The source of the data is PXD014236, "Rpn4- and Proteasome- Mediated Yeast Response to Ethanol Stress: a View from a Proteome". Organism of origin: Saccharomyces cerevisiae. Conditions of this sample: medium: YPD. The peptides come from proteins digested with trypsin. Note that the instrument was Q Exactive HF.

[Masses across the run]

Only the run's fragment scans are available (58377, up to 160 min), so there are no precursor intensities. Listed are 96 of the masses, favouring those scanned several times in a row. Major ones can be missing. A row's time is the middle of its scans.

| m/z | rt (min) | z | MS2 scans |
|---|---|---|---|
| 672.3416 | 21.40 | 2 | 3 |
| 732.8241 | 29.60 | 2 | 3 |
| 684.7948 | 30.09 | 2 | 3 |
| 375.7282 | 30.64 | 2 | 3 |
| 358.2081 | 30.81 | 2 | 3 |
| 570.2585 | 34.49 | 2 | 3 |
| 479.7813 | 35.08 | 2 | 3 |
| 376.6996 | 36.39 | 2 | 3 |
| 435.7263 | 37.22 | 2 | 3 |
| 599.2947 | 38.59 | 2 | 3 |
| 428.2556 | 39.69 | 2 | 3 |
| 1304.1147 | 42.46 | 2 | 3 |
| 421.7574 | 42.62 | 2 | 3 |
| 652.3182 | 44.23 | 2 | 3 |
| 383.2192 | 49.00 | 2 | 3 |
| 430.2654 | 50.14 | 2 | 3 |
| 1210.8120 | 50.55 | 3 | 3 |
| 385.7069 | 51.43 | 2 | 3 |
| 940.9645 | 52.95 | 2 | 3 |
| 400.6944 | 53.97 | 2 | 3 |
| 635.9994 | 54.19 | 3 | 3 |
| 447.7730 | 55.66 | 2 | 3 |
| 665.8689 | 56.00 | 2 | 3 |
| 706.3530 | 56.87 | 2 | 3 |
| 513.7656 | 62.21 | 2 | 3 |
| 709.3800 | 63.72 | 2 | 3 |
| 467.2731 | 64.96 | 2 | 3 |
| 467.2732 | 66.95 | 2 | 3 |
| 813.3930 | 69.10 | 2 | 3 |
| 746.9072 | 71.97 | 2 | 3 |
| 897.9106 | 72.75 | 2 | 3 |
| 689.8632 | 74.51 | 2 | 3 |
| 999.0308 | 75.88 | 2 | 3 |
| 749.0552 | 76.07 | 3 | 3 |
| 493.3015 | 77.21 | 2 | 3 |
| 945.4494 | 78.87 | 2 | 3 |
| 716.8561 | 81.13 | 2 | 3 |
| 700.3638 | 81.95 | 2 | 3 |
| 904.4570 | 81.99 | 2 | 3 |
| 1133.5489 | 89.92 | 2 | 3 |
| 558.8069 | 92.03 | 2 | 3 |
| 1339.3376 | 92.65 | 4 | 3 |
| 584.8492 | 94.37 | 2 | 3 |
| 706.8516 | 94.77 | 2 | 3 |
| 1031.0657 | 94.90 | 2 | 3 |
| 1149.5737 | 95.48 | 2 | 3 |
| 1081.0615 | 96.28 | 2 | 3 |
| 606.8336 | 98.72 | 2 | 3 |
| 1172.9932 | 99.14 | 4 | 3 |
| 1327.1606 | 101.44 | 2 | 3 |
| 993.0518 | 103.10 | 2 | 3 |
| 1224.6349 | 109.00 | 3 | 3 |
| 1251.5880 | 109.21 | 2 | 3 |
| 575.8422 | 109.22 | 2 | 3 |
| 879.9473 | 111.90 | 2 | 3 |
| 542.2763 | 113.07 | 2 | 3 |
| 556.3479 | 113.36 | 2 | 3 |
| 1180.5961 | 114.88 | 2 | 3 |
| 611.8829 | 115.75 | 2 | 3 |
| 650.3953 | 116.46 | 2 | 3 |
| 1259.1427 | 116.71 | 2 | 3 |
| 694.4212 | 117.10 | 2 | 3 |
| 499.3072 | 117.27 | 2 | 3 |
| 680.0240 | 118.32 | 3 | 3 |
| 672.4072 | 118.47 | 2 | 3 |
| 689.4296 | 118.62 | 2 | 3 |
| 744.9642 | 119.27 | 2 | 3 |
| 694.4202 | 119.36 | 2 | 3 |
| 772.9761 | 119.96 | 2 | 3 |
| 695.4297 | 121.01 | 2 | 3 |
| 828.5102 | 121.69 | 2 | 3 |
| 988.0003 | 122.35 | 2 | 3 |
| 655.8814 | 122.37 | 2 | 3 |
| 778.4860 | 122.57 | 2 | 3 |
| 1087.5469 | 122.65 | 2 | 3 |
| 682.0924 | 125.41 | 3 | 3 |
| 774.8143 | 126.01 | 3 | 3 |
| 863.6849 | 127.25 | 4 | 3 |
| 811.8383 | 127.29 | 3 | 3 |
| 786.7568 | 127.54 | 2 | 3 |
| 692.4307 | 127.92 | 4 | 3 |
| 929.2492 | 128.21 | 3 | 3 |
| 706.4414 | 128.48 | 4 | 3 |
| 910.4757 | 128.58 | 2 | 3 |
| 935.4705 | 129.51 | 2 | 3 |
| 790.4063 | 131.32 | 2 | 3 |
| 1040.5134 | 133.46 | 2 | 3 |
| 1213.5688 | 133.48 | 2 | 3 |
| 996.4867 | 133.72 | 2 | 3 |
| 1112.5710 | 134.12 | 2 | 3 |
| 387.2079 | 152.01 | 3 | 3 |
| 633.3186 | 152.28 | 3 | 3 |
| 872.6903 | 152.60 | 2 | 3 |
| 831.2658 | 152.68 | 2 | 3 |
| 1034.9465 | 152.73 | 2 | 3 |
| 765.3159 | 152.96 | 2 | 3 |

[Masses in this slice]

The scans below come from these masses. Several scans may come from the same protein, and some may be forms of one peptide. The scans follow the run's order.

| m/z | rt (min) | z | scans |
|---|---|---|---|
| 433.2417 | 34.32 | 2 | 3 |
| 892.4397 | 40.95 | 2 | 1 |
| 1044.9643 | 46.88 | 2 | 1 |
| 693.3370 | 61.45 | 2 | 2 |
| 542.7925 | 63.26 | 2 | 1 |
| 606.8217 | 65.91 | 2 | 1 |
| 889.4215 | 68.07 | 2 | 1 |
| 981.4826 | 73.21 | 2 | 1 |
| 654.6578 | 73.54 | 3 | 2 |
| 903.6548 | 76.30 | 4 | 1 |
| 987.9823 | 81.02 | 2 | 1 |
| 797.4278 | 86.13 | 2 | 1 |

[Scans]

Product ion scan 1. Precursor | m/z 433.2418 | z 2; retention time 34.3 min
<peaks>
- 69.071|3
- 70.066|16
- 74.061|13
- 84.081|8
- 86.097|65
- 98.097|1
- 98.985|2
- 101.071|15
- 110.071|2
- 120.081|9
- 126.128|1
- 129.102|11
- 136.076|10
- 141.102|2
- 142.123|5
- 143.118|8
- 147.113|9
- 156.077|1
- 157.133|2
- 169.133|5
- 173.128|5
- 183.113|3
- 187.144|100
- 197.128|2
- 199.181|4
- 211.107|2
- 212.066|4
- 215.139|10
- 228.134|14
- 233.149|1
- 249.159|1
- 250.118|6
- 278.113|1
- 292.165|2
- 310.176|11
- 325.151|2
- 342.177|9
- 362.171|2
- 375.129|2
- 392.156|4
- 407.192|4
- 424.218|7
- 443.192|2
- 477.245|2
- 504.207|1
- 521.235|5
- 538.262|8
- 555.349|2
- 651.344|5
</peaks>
What each peak is: y1+ +K 147.113, y2+ +Y 310.176, y3+ +N 424.218, y4+ +N 538.262, y5+ +I 651.344, b2+ +TL 215.139, y1-H2O+ 129.102, y2-H2O+ 292.165, y3-NH3+ 407.192, y4-NH3+ 521.235, b2-H2O+ 197.128, a1+ 74.061, a2+ 187.144, internal-IN 228.134, internal-NY-CO 250.118, internal-NY 278.113, internal-INN 342.177, internal-NNY 392.156, immonium K-NH3 84.081, immonium L/I 86.097, immonium Y 136.076
Ranking: {"TLINNYK": "90%", "TIINNYK": "10%"}
From: Large ribosomal subunit protein uL10 (RPP0, P05317) (or a close relative)

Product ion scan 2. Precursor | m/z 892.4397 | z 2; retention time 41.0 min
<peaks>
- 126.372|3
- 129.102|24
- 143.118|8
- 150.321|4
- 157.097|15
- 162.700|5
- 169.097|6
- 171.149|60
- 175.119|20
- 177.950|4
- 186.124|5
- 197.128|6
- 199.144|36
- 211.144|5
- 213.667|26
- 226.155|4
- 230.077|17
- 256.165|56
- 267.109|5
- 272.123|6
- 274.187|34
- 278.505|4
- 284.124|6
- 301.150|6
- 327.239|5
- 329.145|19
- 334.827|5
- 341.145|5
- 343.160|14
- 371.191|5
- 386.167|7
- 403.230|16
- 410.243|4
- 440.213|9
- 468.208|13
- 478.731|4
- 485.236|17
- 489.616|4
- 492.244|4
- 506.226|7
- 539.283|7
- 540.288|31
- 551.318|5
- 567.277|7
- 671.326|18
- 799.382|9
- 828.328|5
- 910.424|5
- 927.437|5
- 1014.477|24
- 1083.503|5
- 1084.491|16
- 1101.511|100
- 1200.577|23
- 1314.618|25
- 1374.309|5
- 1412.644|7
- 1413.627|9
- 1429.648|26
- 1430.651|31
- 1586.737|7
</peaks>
What each peak is: y1+ +R 175.119, y2+ +V 274.187, y3+ +E 403.230, y4+ +H 540.288, y5+ +M 671.326, y6+ +Q 799.382, y7+ +Q 927.437, y8+ +S 1014.477, y9+ +S 1101.511, y10+ +V 1200.577, y11+ +N 1314.618, y12+ +D 1429.648, b2+ +VV 199.144, b3+ +G 256.165, y7-NH3+ 910.424, y9-H2O+ 1083.503, y9-NH3+ 1084.491, b6-NH3+ 567.277, a2+ 171.149, internal-VG-CO 129.102, internal-VG 157.097, internal-DN 230.077, internal-HE 267.109, internal-GVD 272.123, internal-NVS 301.150, internal-VDN 329.145, internal-VGVD 371.191, internal-GVDN 386.167, y12+ 13C 1430.651
Ranking: {"VVGVDNVSSQQMHEVR": "99%"}
From: Large ribosomal subunit protein uL10 (RPP0, P05317)

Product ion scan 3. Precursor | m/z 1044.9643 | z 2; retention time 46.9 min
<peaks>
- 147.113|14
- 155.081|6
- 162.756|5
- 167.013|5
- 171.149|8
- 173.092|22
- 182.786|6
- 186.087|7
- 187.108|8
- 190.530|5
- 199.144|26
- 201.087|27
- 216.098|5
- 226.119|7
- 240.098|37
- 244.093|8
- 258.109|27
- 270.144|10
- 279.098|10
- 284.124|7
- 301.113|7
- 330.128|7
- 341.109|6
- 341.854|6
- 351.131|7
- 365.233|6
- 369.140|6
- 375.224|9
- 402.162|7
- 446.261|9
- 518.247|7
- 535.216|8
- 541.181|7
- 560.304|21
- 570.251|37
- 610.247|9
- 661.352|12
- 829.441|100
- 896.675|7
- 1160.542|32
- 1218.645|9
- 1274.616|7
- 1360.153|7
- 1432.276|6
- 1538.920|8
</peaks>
What each peak is: y1+ +K 147.113, y3+ +DI 375.224, y4+ +A 446.261, y5+ +N 560.304, y6+ +T 661.352, y8+ +PA 829.441, y11+ +SED 1160.542, b2+ +AE 201.087, b3+ +E 330.128, a2+ 173.092, internal-NA 186.087, internal-TN 216.098, internal-EQ-H2O 240.098, internal-EN 244.093, internal-EQ 258.109, internal-PAT 270.144, internal-DPA 284.124, internal-NAD 301.113, internal-TNAD 402.162, internal-PATNAD 570.251
Ranking: {"AEEQENDISEDPATNADIK": "99%"}
From: E3 ubiquitin-protein ligase UBR1 (UBR1, P19812)

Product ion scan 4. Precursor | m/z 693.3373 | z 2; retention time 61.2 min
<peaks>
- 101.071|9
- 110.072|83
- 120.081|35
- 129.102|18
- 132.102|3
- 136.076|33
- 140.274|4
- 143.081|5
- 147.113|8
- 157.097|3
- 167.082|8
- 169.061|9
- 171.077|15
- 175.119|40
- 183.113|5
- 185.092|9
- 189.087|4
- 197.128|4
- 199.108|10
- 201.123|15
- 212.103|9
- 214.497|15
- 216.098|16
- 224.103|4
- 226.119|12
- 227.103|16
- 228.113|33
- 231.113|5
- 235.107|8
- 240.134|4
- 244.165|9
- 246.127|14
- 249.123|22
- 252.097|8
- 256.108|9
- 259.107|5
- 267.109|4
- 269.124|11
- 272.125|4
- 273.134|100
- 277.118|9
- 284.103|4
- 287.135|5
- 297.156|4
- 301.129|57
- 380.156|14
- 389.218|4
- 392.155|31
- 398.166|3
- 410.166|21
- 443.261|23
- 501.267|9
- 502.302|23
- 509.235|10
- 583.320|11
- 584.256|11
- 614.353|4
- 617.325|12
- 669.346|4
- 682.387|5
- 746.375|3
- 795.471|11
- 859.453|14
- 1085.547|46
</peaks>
What each peak is: y1+ +R 175.119, y3+ +VD 389.218, y4+ +L 502.302, y5+ +D 617.325, y6+ +E 746.375, y7+ +I 859.453, y9+ +PE 1085.547, b2+ +HY 301.129, a2+ 273.134, internal-PE-CO 199.108, internal-PE 227.103, internal-PEIED 584.256, immonium H 110.072, immonium Y 136.076
Ranking: {"HYPEIEDLVDR": "99%"}
From: Large ribosomal subunit protein uL10 (RPP0, P05317)

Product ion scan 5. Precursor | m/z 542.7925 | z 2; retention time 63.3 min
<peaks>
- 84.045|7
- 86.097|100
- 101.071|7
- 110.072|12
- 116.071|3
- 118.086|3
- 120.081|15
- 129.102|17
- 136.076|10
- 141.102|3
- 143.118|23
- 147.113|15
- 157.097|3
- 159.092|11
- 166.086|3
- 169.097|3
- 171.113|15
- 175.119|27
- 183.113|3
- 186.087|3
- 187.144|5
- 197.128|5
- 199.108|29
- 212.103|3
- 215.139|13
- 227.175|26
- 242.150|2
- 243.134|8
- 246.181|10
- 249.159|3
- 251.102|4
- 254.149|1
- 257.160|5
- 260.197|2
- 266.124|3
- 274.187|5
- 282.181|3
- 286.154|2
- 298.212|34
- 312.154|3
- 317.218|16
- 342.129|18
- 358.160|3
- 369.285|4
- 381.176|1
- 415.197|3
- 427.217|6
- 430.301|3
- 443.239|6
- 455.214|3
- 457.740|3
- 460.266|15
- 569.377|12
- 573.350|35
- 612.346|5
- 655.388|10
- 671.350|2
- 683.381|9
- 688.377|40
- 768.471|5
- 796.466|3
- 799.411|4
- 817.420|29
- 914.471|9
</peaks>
What each peak is: y1+ +R 175.119, y2+ +V 274.187, y3+ +W 460.266, y4+ +I 573.350, y5+ +D 688.377, y6+ +E 817.420, y7+ +P 914.471, y7++ 457.740, b2+ +VA 171.113, y2-NH3+ 257.160, y3-NH3+ 443.239, y5-NH3+ 671.350, y6-H2O+ 799.411, a2+ 143.118, internal-AP-CO 141.102, internal-AP 169.097, internal-WV 286.154, internal-PED 342.129, internal-EDI 358.160, internal-DIW 415.197, internal-PEDI 455.214, immonium E-H2O 84.045, immonium L/I 86.097, immonium W 159.092
Ranking: {"VAPEDIWVR": "99%"}
From: Large ribosomal subunit protein uL10 (RPP0, P05317)

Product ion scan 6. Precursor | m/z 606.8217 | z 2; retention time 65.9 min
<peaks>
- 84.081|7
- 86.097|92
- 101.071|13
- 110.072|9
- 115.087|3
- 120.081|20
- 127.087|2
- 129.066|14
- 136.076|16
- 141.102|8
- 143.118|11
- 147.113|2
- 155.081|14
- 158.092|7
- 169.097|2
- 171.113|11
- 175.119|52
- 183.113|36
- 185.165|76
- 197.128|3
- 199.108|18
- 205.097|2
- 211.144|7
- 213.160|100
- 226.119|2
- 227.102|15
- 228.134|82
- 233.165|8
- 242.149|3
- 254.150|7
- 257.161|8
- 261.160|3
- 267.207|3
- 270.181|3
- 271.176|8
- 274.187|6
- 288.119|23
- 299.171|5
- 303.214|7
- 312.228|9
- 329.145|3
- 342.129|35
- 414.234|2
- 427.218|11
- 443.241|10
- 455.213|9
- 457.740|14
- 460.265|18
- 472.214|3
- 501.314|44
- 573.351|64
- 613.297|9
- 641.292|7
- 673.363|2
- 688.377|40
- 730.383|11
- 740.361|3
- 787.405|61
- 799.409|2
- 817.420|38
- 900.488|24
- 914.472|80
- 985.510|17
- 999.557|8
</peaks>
Relative to scan 5, the neutral mass is about 128.06 Da heavier. Shared peaks include scan 5's y1+, y2+, y3+, y4+, y5+, y6+, y7+ and y7++. Moved by the same mass: that scan's b2+ to 299.171 (b4+ here).
What each peak is: y1+ +R 175.119, y2+ +V 274.187, y3+ +W 460.265, y4+ +I 573.351, y5+ +D 688.377, y6+ +E 817.420, y7+ +P 914.472, y7++ 457.740, y8+ +A 985.510, b2+ +GA 129.066, b3+ +V 228.134, b4+ +A 299.171, y1-NH3+ 158.092, y2-NH3+ 257.161, y3-NH3+ 443.241, y6-H2O+ 799.409, a2+ 101.071, a4+ 271.176, internal-AP-CO 141.102, internal-AV-CO 143.118, internal-AP 169.097, internal-AV 171.113, internal-PE-CO 199.108, internal-PE 227.102, internal-AVA 242.149, internal-PED 342.129, internal-PEDI 455.213, internal-PEDIW 641.292, internal-PEDIWV 740.361, immonium L/I 86.097
Ranking: {"GAVAPEDIWVR": "99%"}
From: Large ribosomal subunit protein uL10 (RPP0, P05317)

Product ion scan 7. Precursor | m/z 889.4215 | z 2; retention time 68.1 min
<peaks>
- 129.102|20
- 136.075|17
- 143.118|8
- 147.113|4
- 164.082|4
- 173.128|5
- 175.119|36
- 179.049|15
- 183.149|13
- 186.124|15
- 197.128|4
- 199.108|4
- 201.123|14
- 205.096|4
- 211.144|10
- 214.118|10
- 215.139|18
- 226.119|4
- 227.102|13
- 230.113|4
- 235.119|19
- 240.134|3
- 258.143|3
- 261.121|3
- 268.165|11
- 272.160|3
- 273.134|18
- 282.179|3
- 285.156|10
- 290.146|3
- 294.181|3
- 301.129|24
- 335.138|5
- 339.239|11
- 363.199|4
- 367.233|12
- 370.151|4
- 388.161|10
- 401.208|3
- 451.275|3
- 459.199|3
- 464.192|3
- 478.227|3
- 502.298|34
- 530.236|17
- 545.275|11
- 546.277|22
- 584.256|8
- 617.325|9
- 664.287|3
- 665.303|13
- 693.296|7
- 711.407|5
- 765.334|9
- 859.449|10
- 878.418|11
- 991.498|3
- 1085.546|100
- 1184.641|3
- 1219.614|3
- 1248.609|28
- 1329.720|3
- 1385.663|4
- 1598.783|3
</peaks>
Against scan 4, the neutral mass is about 392.17 Da heavier. Recurring here: that scan's y1+, y4+, y5+, y7+ and y9+. Shifted by that mass: that scan's b2+ to 693.296 (b6+ here).
What each peak is: y1+ +R 175.119, y2+ +D 290.146, y4+ +LV 502.298, y5+ +D 617.325, y7+ +IE 859.449, y9+ +PE 1085.546, y10+ +Y 1248.609, y11+ +H 1385.663, b3+ +AAS 230.113, b5+ +YH 530.236, b6+ +Y 693.296, a6+ 665.303, internal-SYH-H2O 370.151, internal-SYH 388.161, internal-ASYH 459.199, internal-YHY 464.192, internal-PEIED 584.256, immonium Y 136.075
Ranking: {"AASYHYPEIEDLVDR": "99%"}
From: Large ribosomal subunit protein uL10 (RPP0, P05317)

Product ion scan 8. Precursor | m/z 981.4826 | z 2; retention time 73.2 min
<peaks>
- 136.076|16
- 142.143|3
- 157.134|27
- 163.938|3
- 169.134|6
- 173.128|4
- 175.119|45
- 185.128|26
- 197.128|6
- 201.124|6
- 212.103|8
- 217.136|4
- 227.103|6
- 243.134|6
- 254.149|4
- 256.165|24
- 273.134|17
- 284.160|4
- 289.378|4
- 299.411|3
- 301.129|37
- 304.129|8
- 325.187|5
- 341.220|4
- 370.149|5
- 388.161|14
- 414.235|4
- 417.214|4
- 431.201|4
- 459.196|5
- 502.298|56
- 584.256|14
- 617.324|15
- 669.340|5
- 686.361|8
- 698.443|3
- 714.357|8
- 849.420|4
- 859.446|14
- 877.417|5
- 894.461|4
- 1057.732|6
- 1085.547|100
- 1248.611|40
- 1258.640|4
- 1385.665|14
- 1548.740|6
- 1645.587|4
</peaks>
Relative to scan 7, this peptide measures about 184.12 Da heavier. Shared peaks include scan 7's y1+, y4+, y5+, y7+, y9+, y10+ and y11+. Moved by the same mass: scan 7's b3+ to 414.235 (b5+ here), b5+ to 714.357 (b7+ here), b6+ to 877.417 (b8+ here).
What each peak is: y1+ +R 175.119, y4+ +LVD 502.298, y5+ +D 617.324, y7+ +IE 859.446, y9+ +PE 1085.547, y10+ +Y 1248.611, y11+ +H 1385.665, y12+ +Y 1548.740, b2+ +AI 185.128, b3+ +A 256.165, b5+ +AS 414.235, b7+ +YH 714.357, b8+ +Y 877.417, a2+ 157.134, a7+ 686.361, a8+ 849.420, internal-PE 227.103, internal-EI 243.134, internal-YH-CO 273.134, internal-YH 301.129, internal-SYH-H2O 370.149, internal-SYH 388.161, internal-ASYH 459.196, internal-PEIED 584.256, immonium Y 136.076
Ranking: {"AIAASYHYPEIEDLVDR": "98%"}
From: Large ribosomal subunit protein uL10 (RPP0, P05317)

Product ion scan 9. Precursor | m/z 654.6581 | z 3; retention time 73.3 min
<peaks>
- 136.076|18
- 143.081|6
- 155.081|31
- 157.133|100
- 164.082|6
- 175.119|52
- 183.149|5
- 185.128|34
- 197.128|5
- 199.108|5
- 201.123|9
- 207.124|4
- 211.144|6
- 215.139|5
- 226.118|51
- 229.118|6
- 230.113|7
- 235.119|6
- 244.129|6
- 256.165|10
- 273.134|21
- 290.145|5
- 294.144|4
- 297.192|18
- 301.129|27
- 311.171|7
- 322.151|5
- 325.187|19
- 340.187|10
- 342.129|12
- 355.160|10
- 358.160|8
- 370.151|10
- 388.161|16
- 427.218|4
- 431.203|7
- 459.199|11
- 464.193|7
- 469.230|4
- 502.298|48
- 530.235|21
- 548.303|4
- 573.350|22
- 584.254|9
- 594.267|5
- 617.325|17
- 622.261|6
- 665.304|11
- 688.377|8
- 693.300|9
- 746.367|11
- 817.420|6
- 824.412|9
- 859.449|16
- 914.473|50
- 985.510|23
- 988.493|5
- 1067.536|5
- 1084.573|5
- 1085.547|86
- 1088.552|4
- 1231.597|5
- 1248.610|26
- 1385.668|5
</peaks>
The same neutral mass as scan 8, at another charge and at about the same time. Shared peaks include scan 8's b3+, y1+, y4+, y5+, y7+, y9+, y10+ and y11+.
What each peak is: y1+ +R 175.119, y2+ +D 290.145, y4+ +LV 502.298, y5+ +D 617.325, y6+ +E 746.367, y7+ +I 859.449, y8+ +E 988.493, y9+ +P 1085.547, y10+ +Y 1248.610, y11+ +H 1385.668, b2+ +AI 185.128, b3+ +A 256.165, y9-H2O+ 1067.536, a2+ 157.133, internal-AA 143.081, internal-DL-CO 201.123, internal-DL 229.118, internal-AAS 230.113, internal-YH-CO 273.134, internal-YH 301.129, internal-PEI 340.187, internal-IED 358.160, internal-SYH-H2O 370.151, internal-SYH 388.161, internal-ASYH 459.199, internal-YHY 464.193, internal-PEIE 469.230, internal-PEIED 584.254, immonium Y 136.076
Ranking: {"AIAASYHYPEIEDLVDR": "99%"}
From: Large ribosomal subunit protein uL10 (RPP0, P05317)

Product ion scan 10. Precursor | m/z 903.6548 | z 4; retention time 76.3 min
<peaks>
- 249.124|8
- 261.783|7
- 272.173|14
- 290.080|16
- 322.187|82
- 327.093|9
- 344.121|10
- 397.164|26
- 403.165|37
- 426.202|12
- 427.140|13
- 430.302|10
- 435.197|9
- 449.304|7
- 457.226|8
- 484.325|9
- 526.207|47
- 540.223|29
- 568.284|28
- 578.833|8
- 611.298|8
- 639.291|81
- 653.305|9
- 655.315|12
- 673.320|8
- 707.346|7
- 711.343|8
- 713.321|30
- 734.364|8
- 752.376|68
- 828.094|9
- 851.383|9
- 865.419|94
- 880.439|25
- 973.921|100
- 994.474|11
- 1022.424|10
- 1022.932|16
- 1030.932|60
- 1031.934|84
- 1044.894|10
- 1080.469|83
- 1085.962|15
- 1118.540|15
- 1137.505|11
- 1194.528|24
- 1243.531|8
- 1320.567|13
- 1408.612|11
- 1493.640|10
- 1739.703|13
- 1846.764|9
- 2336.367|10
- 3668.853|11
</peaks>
What each peak is: y2+ +FR 322.187, y5+ +PYE 711.343, y7+ +PG 865.419, y9++ +NR 568.284, y16++ 1030.932, y17++ +V 1080.469, b3+ +VHC(cam) 397.164, b4+ +E 526.207, b5+ +L 639.291, b6+ +L 752.376, b7+ +Q 880.439, b8+ +N 994.474, y9-NH3+ 1118.540, y16-NH3++ 1022.424, b6-H2O+ 734.364, b11-NH3+ 1320.567, a5+ 611.298, internal-C(cam)E 290.080, internal-NND 344.121, internal-C(cam)EL 403.165, internal-HC(cam)E 427.140, internal-HC(cam)EL 540.223, y16-NH3++ 13C 1022.932
Ranking: {"VHC(cam)ELLQNNDNIVDMNFEC(cam)ENRPGPYEFR selected as M+2": "85%"}
From: Oxaloacetate tautomerase FMP41, mitochondrial (FMP41, P53889)

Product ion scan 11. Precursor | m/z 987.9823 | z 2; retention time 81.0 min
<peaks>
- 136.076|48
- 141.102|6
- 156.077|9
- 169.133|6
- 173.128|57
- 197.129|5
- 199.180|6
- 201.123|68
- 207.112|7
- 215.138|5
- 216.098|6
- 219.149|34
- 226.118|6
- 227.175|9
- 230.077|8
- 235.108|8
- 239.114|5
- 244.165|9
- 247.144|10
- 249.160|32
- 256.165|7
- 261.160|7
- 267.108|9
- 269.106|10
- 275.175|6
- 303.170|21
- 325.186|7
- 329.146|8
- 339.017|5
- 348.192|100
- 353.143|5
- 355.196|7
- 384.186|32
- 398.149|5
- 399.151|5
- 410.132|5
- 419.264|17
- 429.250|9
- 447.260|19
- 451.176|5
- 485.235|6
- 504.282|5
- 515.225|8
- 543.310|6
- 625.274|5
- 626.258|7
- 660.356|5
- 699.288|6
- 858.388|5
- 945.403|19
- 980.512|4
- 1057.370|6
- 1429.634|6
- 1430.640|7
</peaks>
What each peak is: y3+ +HEV 384.186, y4+ +M 515.225, y7+ +SQQ 858.388, y8+ +S 945.403, y13+ 1429.634, b2+ +SL 201.123, b3+ +F 348.192, b4+ +V 447.260, y5-H2O+ 625.274, y5-NH3+ 626.258, b4-H2O+ 429.250, a2+ 173.128, a4+ 419.264, internal-SQ 216.098, internal-FV-CO 219.149, internal-DN 230.077, internal-HE-CO 239.114, internal-FV 247.144, internal-VVG 256.165, internal-LF 261.160, internal-HE 267.108, internal-MH 269.106, internal-VDN 329.146, internal-MHE 398.149, y13+ 13C 1430.640
Ranking: {"SLFVVGVDNVSSQQMHEV": "90%"}
From: Large ribosomal subunit protein uL10 (RPP0, P05317)

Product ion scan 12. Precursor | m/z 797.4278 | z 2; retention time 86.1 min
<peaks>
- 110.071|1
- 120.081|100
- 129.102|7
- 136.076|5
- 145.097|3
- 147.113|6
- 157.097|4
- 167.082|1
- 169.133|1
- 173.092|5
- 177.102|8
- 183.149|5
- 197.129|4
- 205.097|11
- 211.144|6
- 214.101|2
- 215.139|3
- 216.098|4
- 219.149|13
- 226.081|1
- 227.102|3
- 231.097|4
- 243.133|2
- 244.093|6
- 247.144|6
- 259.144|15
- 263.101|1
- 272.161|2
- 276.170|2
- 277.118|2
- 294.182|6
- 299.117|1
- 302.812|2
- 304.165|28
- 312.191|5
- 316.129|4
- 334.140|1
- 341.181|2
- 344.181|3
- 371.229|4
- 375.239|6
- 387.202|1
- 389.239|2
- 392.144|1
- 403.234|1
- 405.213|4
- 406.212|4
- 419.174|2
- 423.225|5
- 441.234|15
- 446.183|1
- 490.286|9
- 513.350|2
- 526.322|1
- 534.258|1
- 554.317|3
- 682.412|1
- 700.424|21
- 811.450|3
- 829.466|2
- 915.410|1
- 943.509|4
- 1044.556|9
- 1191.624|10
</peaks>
What each peak is: y1+ +K 147.113, y3+ +EI 389.239, y4+ +T 490.286, y6+ +PL 700.424, y7+ +E 829.466, y8+ +N 943.509, y9+ +T 1044.556, y10+ +F 1191.624, b2+ +VG 157.097, b3+ +F 304.165, b4+ +V 403.234, y3-H2O+ 371.229, y6-H2O+ 682.412, y7-H2O+ 811.450, a2+ 129.102, a3+ 276.170, a4+ 375.239, internal-GF-CO 177.102, internal-PL-CO 183.149, internal-LT-H2O 197.129, internal-GF 205.097, internal-PL 211.144, internal-LT 215.139, internal-TN 216.098, internal-FV-CO 219.149, internal-NE-H2O 226.081, internal-EP 227.102, internal-TE 231.097, internal-EI 243.133, internal-NE 244.093, internal-FV 247.144, internal-PLT-H2O 294.182, internal-PLT 312.191, internal-LTE 344.181, internal-EPLT 441.234, internal-PLTEI 554.317, immonium F 120.081
Ranking: {"VGFVFTNEPLTEIK": "99%"}
From: Large ribosomal subunit protein uL10 (RPP0, P05317)

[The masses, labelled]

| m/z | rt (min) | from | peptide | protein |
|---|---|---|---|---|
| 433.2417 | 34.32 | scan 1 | TLINNYK | RPP0 (or a close relative) |
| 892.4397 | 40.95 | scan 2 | VVGVDNVSSQQMHEVR | RPP0 |
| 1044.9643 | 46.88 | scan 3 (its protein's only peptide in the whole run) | AEEQENDISEDPATNADIK | UBR1 (rests on one peptide) |
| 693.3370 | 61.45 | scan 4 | HYPEIEDLVDR | RPP0 |
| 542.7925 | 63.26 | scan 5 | VAPEDIWVR | RPP0 |
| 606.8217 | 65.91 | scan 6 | GAVAPEDIWVR | RPP0 |
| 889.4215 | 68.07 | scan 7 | AASYHYPEIEDLVDR | RPP0 |
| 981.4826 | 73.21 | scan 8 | AIAASYHYPEIEDLVDR | RPP0 |
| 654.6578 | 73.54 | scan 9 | AIAASYHYPEIEDLVDR | RPP0 |
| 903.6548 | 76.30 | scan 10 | VHC(cam)ELLQNNDNIVDMNFEC(cam)ENRPGPYEFR selected as M+2 | FMP41 |
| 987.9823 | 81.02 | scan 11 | SLFVVGVDNVSSQQMHEV | RPP0 |
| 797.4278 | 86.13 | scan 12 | VGFVFTNEPLTEIK | RPP0 |

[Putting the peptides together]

- Scans 1, 2, 4, 5, 6, 7, 8, 9, 11 and 12: 9 peptides of Large ribosomal subunit protein uL10 (RPP0, P05317). These scans cover residues 24-42, 84-97, 112-122, 238-244 and 250-266 of its 312 residues. 1 of the peptides could also come from a close relative.